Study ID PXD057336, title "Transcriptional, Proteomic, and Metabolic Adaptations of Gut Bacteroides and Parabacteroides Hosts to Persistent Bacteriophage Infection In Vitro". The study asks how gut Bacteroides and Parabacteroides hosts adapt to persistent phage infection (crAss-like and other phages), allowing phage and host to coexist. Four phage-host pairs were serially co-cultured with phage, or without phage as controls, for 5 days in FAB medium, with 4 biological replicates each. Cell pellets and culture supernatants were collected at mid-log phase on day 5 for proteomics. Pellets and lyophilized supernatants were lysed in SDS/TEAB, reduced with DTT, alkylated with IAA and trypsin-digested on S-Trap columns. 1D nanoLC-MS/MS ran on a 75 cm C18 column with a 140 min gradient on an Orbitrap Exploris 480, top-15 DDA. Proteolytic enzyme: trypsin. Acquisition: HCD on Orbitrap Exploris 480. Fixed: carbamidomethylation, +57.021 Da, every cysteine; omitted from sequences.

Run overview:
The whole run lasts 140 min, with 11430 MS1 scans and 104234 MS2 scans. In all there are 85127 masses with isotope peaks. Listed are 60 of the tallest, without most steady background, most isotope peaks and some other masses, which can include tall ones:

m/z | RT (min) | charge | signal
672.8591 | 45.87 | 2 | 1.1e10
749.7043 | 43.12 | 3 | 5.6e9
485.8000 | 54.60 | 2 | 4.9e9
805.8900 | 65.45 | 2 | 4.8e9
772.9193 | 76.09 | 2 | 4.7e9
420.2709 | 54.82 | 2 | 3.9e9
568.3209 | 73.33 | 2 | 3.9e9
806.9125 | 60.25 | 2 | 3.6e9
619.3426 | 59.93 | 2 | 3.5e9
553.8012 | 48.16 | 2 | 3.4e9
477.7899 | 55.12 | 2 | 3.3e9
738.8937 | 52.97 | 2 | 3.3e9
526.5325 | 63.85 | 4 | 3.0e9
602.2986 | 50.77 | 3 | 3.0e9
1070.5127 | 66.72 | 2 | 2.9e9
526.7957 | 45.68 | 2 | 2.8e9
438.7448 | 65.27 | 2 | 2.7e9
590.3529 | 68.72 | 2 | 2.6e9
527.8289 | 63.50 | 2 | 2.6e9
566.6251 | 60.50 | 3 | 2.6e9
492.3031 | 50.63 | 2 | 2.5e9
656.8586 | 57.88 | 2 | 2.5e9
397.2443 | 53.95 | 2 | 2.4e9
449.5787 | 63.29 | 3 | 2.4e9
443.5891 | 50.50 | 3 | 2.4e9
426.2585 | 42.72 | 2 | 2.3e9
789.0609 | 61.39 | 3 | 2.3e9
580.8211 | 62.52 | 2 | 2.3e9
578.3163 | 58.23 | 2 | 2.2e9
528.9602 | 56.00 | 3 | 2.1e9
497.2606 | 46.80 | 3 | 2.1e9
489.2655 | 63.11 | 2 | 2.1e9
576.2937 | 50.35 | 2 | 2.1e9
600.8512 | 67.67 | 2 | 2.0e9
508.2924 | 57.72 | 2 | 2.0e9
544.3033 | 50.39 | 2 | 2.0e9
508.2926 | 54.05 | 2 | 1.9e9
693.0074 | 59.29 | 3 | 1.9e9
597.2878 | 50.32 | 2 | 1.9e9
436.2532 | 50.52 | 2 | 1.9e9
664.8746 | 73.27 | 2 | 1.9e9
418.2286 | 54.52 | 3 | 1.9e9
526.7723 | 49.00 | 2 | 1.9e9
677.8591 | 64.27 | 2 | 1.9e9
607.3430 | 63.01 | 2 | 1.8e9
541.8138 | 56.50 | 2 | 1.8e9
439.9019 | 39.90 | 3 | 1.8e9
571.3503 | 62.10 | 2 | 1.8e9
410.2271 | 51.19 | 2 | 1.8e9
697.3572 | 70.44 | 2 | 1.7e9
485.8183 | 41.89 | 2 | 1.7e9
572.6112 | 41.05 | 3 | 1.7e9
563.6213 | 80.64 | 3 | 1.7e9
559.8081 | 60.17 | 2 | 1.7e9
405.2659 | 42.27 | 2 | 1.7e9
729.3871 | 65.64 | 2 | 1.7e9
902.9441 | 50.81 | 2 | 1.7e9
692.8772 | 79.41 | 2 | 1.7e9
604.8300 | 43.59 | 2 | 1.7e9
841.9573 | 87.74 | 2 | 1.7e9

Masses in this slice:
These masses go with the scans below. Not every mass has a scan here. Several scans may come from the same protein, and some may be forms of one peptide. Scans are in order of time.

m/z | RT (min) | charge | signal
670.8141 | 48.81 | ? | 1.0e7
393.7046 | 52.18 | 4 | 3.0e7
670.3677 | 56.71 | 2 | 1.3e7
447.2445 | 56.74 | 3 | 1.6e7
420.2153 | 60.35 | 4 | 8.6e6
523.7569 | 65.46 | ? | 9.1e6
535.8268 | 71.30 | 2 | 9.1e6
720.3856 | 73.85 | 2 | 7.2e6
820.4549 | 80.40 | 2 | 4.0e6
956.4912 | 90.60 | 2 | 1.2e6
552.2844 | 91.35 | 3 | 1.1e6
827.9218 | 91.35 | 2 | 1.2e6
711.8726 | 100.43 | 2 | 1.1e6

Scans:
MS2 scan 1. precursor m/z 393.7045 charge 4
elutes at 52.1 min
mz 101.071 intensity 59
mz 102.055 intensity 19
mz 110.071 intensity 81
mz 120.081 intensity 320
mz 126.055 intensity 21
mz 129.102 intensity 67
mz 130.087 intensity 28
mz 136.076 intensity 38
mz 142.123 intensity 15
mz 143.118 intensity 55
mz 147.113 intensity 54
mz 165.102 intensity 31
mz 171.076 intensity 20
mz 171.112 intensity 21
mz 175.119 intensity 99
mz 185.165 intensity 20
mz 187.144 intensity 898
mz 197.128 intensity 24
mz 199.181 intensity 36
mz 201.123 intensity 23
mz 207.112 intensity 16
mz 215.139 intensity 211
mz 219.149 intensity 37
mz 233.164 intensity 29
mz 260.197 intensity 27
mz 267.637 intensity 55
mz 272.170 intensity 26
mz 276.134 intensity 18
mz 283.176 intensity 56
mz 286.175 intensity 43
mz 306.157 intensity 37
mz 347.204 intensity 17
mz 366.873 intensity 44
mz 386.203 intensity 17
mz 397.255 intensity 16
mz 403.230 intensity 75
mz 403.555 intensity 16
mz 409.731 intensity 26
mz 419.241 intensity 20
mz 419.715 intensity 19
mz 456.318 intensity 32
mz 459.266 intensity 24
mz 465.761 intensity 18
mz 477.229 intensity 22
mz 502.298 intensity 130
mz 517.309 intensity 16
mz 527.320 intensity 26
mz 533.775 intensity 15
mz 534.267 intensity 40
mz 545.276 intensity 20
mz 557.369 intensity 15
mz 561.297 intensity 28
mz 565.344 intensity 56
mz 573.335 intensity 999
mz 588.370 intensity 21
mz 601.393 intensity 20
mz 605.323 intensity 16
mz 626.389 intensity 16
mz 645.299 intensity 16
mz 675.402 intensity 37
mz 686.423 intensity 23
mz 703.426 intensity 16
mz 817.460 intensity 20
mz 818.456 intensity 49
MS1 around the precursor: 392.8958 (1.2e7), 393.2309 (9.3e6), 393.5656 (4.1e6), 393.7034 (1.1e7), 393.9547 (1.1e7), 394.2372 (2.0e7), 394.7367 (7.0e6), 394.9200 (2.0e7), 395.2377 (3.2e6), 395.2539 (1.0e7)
Best candidate: KM[Oxidation]HDQVMETLPVK
Estimated confidence: 70%
Runners-up: KMHDQVM[Oxidation]ETLPVK - 15%
Localization is not certain.
Peaks accounted for (first sequence):
mz,ion
101.071,imm(Q)
102.055,imm(E)
110.071,imm(H)
129.102,y1-18
130.087,y1-17
147.113,y1
276.134,b2
456.318,y4
557.369,y5
817.460,y7
Looks chimeric with: TIAVLDR (2+, m/z 394.24): y1 175.119, b2 215.139, b3 286.175, y3 403.230, y4 502.298, y5 573.335, y6 686.423

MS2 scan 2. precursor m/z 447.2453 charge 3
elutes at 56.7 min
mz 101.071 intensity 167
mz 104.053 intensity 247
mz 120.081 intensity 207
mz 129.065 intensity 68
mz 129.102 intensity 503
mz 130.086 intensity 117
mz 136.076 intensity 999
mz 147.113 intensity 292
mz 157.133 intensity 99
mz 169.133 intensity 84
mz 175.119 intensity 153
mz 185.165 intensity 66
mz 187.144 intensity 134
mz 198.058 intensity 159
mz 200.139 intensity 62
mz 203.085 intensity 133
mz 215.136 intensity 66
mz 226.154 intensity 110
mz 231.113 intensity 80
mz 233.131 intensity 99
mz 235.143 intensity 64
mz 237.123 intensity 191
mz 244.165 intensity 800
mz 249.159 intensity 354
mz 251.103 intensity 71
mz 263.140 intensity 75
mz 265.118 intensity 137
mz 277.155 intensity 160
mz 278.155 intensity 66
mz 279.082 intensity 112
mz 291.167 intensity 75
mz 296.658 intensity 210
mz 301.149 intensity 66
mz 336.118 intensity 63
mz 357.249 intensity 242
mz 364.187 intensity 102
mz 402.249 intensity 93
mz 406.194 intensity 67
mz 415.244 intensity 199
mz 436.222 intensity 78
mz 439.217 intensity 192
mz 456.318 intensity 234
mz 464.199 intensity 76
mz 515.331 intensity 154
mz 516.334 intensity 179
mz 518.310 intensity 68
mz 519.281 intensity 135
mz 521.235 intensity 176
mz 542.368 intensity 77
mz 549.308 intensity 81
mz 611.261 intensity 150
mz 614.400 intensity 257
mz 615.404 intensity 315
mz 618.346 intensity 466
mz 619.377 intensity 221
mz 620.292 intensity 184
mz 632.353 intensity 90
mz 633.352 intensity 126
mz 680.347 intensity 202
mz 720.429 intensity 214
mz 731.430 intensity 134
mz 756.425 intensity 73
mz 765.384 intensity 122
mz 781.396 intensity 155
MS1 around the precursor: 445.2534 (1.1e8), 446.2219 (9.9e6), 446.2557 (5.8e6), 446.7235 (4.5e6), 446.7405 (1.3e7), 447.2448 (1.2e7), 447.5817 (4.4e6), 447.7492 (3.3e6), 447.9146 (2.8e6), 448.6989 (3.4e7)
Best candidate: GKDYGVTYVLPK
Estimated confidence: 99%
Peaks accounted for:
mz,ion
129.102,y1-18
130.086,y1-17
136.076,imm(Y)
147.113,y1
226.154,y2-18
244.165,y2
301.149,b3
336.118,int. DYG
357.249,y3
364.187,int. VTY
456.318,y4
521.235,b5
619.377,y5
720.429,y6

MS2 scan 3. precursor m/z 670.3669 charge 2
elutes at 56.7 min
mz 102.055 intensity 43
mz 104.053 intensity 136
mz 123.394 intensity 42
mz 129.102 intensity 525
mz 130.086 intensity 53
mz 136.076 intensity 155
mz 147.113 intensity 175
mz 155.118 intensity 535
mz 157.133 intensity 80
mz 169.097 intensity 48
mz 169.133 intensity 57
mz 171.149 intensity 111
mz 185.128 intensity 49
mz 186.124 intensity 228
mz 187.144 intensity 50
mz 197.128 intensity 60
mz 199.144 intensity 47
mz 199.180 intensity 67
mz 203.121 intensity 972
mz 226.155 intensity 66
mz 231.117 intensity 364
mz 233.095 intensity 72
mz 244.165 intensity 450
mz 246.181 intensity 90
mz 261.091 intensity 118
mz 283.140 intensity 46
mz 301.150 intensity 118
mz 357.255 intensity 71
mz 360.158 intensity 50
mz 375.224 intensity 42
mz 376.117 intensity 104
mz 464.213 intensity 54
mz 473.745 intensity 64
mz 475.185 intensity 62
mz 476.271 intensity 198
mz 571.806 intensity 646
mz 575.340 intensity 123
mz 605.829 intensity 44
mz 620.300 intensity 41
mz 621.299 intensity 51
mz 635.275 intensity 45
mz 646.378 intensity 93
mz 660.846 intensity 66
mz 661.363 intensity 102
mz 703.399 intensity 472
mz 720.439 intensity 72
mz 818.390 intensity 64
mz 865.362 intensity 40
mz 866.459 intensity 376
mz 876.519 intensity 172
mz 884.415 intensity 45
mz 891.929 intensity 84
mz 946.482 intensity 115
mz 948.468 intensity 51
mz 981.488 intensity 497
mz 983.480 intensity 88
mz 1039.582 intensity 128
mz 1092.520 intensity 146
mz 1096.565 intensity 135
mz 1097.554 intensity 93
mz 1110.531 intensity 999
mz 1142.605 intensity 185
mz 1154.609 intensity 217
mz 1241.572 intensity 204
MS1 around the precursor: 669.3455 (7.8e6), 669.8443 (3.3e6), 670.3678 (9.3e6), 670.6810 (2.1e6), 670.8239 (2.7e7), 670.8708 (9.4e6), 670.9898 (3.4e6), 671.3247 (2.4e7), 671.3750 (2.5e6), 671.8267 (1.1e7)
The same neutral mass as scan 2, at another charge and at about the same time. Recurring here: scan 2's b3, y1 and y2.
Best candidate: GKDYGVTYVLPK
Estimated confidence: 99%
Peaks accounted for:
mz,ion
129.102,y1-18
130.086,y1-17
136.076,imm(Y)
147.113,y1
169.097,b2-17
186.124,b2
226.155,y2-18
244.165,y2
283.140,b3-18
301.150,b3
464.213,b4
620.300,b6
661.363,precursor-18^2
703.399,y6-17
876.519,y8
884.415,b8
983.480,b9
1039.582,y9
1096.565,b10
1154.609,y10
Looks chimeric with: VMEDYGAVTEVK (2+, m/z 670.82): b2 231.117, y2 246.181, b3 360.158, y3 375.224, b4 475.185, y4 476.271, y5 575.340, y6 646.378, y8 866.459, y9 981.488, y10 1110.531, y11 1241.572

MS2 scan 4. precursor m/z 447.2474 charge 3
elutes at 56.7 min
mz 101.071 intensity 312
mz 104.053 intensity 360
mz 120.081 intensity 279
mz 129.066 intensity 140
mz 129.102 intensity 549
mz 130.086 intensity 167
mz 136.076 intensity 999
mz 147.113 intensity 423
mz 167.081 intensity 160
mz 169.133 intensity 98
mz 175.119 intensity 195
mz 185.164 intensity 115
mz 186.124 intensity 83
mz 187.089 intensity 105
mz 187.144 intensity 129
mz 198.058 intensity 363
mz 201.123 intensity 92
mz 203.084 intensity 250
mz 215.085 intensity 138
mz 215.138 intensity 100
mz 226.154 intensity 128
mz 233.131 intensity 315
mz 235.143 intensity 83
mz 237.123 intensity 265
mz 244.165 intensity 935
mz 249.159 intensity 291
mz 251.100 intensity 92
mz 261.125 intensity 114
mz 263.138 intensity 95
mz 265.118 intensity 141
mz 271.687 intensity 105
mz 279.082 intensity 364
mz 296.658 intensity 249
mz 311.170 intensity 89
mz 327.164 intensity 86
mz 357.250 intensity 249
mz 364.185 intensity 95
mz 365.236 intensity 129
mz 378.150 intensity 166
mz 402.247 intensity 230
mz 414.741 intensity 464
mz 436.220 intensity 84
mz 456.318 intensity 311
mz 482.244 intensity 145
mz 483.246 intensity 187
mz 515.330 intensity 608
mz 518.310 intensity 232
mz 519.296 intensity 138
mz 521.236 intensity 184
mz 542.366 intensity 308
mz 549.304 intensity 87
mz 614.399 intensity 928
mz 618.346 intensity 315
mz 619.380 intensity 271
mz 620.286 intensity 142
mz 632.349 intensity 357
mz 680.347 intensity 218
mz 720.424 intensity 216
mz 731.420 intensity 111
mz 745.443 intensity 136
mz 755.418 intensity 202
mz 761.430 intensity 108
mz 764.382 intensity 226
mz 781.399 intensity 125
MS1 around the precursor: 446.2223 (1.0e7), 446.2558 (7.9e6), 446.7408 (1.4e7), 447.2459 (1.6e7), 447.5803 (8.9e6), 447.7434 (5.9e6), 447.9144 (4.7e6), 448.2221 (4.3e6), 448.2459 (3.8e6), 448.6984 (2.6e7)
Same neutral mass as scan 3, in a different charge state and at about the same time. Shared peaks include scan 3's b2, y1 and y2.
Best candidate: GKDYGVTYVLPK
Estimated confidence: 99%
Peaks accounted for:
mz,ion
129.102,y1-18
130.086,y1-17
136.076,imm(Y)
147.113,y1
186.124,b2
226.154,y2-18
244.165,y2
261.125,b5^2
357.250,y3
364.185,int. VTY
456.318,y4
521.236,b5
619.380,y5
720.424,y6
Looks chimeric with: M[Oxidation]MVILNR (2+, m/z 446.74): y1 175.119, b2 279.082, b3 378.150, y3 402.247, y4 515.330, y5 614.399, y6 745.443

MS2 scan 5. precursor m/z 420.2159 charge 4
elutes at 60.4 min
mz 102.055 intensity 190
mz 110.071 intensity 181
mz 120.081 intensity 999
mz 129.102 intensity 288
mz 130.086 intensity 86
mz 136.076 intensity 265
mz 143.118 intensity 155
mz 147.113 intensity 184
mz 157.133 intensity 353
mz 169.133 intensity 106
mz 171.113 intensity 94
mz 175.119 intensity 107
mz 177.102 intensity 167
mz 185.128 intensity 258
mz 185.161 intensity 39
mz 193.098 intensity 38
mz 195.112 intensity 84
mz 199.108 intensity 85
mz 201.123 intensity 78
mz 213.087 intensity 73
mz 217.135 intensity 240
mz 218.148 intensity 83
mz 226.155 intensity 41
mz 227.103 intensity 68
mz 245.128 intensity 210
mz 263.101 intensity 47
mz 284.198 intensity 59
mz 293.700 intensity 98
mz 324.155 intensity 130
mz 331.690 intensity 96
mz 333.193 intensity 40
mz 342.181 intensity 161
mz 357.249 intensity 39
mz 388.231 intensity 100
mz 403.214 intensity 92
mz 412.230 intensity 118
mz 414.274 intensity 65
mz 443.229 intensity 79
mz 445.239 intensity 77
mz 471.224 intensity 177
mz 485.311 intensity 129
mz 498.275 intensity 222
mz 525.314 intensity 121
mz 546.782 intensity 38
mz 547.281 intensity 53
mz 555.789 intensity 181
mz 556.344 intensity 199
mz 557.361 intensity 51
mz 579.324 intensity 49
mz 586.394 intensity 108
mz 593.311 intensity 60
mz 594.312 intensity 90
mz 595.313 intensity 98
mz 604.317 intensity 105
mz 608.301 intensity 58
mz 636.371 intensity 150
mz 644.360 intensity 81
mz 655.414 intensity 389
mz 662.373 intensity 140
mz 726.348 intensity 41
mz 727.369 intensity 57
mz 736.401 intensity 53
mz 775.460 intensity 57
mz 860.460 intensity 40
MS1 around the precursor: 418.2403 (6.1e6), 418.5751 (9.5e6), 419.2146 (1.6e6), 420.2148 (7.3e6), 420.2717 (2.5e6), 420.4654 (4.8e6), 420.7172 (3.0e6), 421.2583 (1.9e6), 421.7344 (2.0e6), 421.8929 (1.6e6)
Best candidate: no confident match
Some peaks fit a peptide that may have been co-isolated: ALVAAGPKL (2+, m/z 420.27): b2 185.128, b3 284.198, y3 357.249, y4 414.274, y5 485.311, y6 556.344, y7 655.414

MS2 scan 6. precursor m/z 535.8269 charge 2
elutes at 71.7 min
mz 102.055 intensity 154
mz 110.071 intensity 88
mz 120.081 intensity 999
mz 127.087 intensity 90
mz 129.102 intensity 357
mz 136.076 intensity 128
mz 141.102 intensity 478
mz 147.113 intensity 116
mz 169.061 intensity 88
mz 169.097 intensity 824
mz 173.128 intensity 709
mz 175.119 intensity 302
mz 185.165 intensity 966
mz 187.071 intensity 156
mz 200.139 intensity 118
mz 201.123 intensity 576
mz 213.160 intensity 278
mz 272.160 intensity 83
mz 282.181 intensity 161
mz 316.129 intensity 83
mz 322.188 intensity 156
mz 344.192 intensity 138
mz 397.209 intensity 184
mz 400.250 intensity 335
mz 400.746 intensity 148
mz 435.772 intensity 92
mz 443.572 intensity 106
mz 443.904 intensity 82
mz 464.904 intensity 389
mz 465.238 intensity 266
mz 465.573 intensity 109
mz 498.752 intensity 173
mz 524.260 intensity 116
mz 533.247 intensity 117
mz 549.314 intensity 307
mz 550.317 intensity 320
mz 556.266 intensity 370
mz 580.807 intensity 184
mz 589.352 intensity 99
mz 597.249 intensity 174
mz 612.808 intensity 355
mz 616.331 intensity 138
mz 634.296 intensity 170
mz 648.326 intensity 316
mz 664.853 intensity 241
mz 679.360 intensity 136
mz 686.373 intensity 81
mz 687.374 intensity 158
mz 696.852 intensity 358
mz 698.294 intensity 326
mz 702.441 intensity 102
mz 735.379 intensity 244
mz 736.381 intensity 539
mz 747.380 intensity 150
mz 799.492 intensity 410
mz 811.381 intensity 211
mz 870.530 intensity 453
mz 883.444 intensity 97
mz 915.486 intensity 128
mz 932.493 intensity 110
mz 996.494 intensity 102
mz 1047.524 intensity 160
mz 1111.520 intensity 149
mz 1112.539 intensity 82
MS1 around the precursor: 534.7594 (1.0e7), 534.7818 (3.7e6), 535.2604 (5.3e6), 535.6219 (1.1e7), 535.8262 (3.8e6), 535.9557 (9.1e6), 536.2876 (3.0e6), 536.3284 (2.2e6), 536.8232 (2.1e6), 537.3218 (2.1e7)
Best candidate: TVAPLIELSK
Estimated confidence: 99%
Peaks accounted for:
mz,ion
102.055,imm(E)
129.102,y1-18
147.113,y1
173.128,a2
201.123,b2
272.160,b3
400.250,y7^2
435.772,y8^2
589.352,y5
702.441,y6
799.492,y7
870.530,y8

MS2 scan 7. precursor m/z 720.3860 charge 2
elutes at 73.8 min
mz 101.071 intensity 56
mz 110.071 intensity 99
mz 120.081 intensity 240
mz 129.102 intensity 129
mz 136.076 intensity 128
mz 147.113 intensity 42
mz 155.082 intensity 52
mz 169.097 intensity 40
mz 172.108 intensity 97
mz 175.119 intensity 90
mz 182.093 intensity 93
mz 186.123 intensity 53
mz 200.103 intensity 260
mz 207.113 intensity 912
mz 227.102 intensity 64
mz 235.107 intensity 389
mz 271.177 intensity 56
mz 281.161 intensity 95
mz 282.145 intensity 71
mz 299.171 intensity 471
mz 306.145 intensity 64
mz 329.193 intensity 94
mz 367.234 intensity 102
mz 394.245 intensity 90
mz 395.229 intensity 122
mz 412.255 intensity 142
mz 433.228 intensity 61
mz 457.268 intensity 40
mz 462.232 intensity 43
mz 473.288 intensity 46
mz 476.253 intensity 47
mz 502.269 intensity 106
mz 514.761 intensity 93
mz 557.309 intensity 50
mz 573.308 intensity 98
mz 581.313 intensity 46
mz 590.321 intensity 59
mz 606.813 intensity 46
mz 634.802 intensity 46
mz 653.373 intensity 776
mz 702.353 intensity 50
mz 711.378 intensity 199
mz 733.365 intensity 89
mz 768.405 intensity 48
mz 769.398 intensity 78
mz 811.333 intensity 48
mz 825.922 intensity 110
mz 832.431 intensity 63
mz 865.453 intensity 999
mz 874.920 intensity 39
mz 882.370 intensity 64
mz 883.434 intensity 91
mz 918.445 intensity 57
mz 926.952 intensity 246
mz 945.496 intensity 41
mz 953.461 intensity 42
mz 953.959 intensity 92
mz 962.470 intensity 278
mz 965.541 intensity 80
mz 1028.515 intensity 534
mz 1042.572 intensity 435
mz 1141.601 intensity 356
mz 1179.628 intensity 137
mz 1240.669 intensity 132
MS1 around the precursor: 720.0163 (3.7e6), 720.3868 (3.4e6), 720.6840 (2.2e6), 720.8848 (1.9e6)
Best candidate: QAVIYPDPLNPGR
Estimated confidence: 99%
Peaks accounted for:
mz,ion
101.071,a1
136.076,imm(Y)
155.082,int. PG
172.108,a2
175.119,y1
182.093,b2-18
200.103,b2
271.177,a3
281.161,b3-18
282.145,b3-17
299.171,b3
329.193,y3
394.245,b4-18
395.229,b4-17
412.255,b4
433.228,y8^2
514.761,y9^2
557.309,b5-18
653.373,y6
711.378,precursor-18^2
768.405,y7
865.453,y8
1028.515,y9
1141.601,y10
1240.669,y11
Looks chimeric with: SFASDNNSGVHPLVMEALNR (3+, m/z 720.01): b2 235.107, b3 306.145, y6 733.365, y7 832.431, y9 1042.572, y10 1179.628

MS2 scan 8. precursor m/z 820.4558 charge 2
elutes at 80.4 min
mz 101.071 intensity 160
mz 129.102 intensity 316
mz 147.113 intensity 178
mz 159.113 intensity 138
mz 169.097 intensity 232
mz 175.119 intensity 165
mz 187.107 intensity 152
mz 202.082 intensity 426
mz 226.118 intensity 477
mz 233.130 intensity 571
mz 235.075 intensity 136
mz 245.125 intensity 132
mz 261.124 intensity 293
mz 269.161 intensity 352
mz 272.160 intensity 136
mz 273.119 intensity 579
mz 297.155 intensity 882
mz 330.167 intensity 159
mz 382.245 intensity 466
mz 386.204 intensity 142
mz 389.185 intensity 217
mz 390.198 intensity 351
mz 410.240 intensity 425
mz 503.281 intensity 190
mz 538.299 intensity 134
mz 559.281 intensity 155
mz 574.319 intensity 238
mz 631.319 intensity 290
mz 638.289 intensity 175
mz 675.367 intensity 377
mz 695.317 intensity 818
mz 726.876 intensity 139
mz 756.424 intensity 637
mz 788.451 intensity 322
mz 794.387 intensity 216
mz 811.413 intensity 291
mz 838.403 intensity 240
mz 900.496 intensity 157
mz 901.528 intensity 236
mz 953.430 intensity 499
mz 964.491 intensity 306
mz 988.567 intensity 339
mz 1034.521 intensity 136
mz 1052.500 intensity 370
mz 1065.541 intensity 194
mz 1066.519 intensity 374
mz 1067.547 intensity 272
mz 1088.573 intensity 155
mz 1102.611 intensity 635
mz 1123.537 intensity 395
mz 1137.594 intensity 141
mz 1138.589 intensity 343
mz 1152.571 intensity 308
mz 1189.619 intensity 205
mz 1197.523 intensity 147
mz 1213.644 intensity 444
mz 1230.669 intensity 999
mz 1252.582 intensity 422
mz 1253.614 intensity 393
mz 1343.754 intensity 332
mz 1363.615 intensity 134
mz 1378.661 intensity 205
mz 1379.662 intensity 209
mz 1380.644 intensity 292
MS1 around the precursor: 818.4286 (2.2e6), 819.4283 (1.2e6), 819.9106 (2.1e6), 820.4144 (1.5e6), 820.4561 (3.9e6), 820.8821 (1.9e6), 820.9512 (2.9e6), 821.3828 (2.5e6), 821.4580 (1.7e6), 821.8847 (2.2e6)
Best candidate: AGPAIQNSLLTAINEK
Estimated confidence: 99%
Peaks accounted for:
mz,ion
101.071,a2
129.102,y1-18
147.113,y1
226.118,b3
269.161,a4
297.155,b4
382.245,a5
390.198,y3
410.240,b5
503.281,y4
538.299,b6
574.319,y5
675.367,y6
756.424,y14^2
788.451,y7
901.528,y8
988.567,y9
1102.611,y10
1213.644,y11-17
1230.669,y11
1343.754,y12
Looks chimeric with: NSALTSTGLVPFM[Oxidation]ER (2+, m/z 819.91): y1 175.119, b2 202.082, b3 273.119, b4 386.204, y5 695.317, y6 794.387, y8 964.491, y9 1065.541, y10 1152.571, y11 1253.614

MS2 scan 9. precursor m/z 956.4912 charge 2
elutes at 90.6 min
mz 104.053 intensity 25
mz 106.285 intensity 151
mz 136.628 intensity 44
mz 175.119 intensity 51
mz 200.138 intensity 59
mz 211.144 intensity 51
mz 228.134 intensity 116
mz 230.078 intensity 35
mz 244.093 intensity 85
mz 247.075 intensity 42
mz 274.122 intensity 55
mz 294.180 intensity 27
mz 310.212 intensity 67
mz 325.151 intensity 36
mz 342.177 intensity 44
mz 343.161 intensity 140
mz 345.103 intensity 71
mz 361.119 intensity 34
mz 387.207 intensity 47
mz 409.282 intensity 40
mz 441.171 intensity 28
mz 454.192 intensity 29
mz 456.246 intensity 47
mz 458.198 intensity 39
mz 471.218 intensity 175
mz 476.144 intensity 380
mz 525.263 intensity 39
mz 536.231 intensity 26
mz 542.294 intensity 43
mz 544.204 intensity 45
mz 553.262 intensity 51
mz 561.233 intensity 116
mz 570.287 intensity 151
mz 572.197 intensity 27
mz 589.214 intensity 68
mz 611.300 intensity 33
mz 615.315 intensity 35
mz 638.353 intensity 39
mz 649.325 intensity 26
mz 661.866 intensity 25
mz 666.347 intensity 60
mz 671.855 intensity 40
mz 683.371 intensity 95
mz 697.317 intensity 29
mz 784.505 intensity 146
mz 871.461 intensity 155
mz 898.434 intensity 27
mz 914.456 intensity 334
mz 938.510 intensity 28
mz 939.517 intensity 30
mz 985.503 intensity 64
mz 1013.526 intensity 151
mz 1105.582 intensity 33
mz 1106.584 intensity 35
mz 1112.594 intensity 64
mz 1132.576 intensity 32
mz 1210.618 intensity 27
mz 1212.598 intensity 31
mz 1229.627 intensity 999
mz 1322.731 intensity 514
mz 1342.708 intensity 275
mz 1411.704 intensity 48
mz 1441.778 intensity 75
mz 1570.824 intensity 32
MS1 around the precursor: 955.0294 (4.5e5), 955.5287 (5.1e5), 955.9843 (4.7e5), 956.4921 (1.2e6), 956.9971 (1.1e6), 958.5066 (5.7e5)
Best candidate: NLNEVLPFNPTAENIAR
Estimated confidence: 90%
Peaks accounted for:
mz,ion
175.119,y1
200.138,a2
211.144,int. LP
228.134,b2
244.093,int. NE
310.212,int. VLP
325.151,b3-17
342.177,b3
343.161,int. NEV
454.192,b4-17
456.246,int. LNEV
471.218,b4
542.294,a5
553.262,b5-17
570.287,b5
615.315,y11^2
666.347,b6-17
671.855,y12^2
683.371,b6
871.461,y8
985.503,y9
1132.576,y10
1212.598,y11-17
1229.627,y11
1342.708,y12
1441.778,y13
1570.824,y14
Looks chimeric with: MDNDIPLVVPEVNAADAK (2+, m/z 955.98): b2 247.075, b3 361.119, b4 476.144, b8 898.434, y9 914.456, y10 1013.526, y11 1112.594, y13 1322.731

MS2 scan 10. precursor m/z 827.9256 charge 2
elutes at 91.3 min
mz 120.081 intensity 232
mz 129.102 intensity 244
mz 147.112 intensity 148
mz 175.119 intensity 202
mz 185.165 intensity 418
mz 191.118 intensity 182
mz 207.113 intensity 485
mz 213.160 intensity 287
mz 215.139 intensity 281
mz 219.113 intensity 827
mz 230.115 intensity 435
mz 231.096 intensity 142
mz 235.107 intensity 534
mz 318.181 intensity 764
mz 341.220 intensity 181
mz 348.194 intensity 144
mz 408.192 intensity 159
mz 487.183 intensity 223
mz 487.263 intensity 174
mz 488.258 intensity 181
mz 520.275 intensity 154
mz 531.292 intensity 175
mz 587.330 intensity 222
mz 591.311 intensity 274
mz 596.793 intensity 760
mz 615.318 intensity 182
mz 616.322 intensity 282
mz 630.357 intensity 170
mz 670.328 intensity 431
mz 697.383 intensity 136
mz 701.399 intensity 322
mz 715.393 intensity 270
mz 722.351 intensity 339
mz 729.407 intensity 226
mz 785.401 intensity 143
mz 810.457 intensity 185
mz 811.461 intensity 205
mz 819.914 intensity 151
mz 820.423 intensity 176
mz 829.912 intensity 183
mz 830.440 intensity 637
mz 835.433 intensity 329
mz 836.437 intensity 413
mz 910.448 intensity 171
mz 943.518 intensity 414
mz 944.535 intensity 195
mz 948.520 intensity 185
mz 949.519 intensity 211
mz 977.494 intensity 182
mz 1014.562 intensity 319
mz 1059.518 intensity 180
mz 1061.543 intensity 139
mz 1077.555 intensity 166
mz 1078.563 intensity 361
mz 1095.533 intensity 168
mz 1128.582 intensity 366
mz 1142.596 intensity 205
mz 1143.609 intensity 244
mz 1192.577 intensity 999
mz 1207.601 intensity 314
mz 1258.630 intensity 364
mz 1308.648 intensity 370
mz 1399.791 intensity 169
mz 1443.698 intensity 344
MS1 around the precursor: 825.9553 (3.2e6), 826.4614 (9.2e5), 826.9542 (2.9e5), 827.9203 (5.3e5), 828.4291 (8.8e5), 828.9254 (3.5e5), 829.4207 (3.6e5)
Best candidate: SFLTEEILMANSTAK
Estimated confidence: 99%
Peaks accounted for:
mz,ion
120.081,imm(F)
129.102,y1-18
147.112,y1
207.113,a2
235.107,b2
348.194,b3
520.275,y5
591.311,y6
722.351,y7
820.423,b7
835.433,y8
948.520,y9
949.519,y9 isotope
1077.555,y10
Looks chimeric with: VIGQDEAIEAVADAVR (2+, m/z 828.43): y1 175.119, b2 213.160, y5 531.292, y6 630.357, y7 701.399, y8 830.440, y9 943.518, y10 1014.562, y11 1143.609, y12 1258.630

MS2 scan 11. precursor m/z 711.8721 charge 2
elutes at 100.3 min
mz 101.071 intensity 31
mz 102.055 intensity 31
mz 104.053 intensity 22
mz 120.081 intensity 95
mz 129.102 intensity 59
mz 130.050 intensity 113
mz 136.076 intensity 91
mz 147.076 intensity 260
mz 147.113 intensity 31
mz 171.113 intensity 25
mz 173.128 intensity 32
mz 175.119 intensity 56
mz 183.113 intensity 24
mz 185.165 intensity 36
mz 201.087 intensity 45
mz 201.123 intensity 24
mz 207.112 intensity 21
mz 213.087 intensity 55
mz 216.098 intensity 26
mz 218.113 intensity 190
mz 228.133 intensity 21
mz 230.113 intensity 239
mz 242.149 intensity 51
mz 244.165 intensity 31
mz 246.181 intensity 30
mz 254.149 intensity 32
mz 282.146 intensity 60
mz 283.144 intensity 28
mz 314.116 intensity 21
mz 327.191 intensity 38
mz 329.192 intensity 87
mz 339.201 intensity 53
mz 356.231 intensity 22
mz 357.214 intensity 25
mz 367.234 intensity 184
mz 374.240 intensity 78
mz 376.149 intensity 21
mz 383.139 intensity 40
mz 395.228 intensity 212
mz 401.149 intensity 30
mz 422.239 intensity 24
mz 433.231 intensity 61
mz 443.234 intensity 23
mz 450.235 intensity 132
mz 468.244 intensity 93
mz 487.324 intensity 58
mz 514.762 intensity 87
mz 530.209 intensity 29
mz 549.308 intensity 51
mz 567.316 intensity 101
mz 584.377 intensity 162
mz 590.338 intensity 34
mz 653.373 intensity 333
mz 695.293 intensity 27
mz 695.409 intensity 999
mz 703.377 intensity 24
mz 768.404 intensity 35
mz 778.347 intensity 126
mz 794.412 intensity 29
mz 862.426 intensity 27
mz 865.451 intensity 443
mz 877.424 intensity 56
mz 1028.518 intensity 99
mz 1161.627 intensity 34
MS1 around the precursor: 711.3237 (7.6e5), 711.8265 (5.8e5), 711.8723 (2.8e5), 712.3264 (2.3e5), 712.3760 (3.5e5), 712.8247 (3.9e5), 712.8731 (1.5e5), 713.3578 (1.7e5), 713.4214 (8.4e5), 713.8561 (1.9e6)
Compared with scan 7, this peptide measures about 17.03 Da lighter. Shared peaks include scan 7's y1, y3, y6, y7, y8, y8^2, y9 and y9^2. Moved by the same mass: scan 7's b3 to 282.146, b4 to 395.228.
Best candidate: [Gln->pyro-Glu]-QAVIYPDPLNPGR
Estimated confidence: 99%
Peaks accounted for:
mz,ion
101.071,imm(Q)
136.076,imm(Y)
175.119,y1
254.149,a3
282.146,b3
327.191,y6^2
329.192,y3
367.234,a4
376.149,int. YPD
395.228,b4
422.239,int. PLNP
433.231,y8^2
443.234,y4
514.762,y9^2
653.373,y6
768.404,y7
865.451,y8
1028.518,y9

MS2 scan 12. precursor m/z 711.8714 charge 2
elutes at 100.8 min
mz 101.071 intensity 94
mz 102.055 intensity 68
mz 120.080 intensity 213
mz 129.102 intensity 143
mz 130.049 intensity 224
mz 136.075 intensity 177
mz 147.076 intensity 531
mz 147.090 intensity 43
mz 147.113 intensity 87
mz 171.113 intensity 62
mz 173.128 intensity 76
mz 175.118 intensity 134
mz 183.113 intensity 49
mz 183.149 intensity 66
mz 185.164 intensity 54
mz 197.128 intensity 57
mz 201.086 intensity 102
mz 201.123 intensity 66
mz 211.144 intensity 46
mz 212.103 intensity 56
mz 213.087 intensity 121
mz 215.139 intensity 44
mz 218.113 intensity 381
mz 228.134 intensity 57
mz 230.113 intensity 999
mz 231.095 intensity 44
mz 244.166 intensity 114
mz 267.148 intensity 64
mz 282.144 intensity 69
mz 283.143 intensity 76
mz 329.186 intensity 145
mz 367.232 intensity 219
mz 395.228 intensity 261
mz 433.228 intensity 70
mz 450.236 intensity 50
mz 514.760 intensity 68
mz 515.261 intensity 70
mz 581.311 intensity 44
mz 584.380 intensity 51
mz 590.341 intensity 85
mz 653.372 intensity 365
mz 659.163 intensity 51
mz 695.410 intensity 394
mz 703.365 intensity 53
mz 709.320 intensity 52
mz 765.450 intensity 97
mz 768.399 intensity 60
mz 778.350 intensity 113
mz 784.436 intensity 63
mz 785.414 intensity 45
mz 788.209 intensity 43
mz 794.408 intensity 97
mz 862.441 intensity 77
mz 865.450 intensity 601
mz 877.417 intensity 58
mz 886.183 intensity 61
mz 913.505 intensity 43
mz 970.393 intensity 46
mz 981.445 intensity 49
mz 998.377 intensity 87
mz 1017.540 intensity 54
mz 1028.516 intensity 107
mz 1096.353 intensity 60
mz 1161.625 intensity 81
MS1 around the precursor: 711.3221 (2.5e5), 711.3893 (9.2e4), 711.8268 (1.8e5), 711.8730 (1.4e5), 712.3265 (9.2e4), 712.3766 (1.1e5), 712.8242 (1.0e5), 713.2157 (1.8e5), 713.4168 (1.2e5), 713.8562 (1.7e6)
Same precursor as scan 11 and at about the same time. Recurring here: that scan's b4, y1, y6, y7, y8, y8^2, y9 and y9^2.
Best candidate: [Gln->pyro-Glu]-QAVIYPDPLNPGR
Estimated confidence: 99%
Peaks accounted for:
mz,ion
101.071,imm(Q)
136.075,imm(Y)
175.118,y1
282.144,b3
367.232,a4
395.228,b4
433.228,y8^2
514.760,y9^2
515.261,y9^2 isotope
653.372,y6
768.399,y7
865.450,y8
1028.516,y9

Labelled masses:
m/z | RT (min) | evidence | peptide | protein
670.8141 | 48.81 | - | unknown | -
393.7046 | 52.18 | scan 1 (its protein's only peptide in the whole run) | KM[Oxidation]HDQVMETLPVK (site uncertain) | Sigma-70 family RNA polymerase sigma factor (A0A6A2RJB7) (rests on one peptide)
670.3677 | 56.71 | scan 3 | GKDYGVTYVLPK | DUF4831 family protein (A0A6N2XEZ7)
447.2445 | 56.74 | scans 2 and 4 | GKDYGVTYVLPK | DUF4831 family protein (A0A6N2XEZ7)
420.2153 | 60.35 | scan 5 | unknown | -
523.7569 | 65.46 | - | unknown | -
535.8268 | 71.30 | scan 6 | TVAPLIELSK | DUF4831 family protein (A0A6N2XEZ7)
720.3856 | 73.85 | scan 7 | QAVIYPDPLNPGR | ATPase family protein (A0A139LJX7)
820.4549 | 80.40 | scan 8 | AGPAIQNSLLTAINEK | ATPase family protein (A0A139LJX7)
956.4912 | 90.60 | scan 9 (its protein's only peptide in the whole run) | NLNEVLPFNPTAENIAR | queD (rests on one peptide)
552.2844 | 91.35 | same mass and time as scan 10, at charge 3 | SFLTEEILMANSTAK | DUF4831 family protein (A0A6N2XEZ7)
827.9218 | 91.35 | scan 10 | SFLTEEILMANSTAK | DUF4831 family protein (A0A6N2XEZ7)
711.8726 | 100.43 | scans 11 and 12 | [Gln->pyro-Glu]-QAVIYPDPLNPGR | ATPase family protein (A0A139LJX7)

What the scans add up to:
- Scans 2, 3, 4, 6 and 10: 3 peptides of DUF4831 family protein (BILFYP9_04511, A0A6N2XEZ7, Bacteroides intestinalis). These scans cover residues 31-42, 109-118 and 154-168 of its 353 residues.
- Scans 7, 8, 11 and 12: 2 peptides of ATPase family protein (HMPREF2531_01789, A0A139LJX7, Bacteroides intestinalis). These scans cover residues 115-130 and 384-396 of its 538 residues.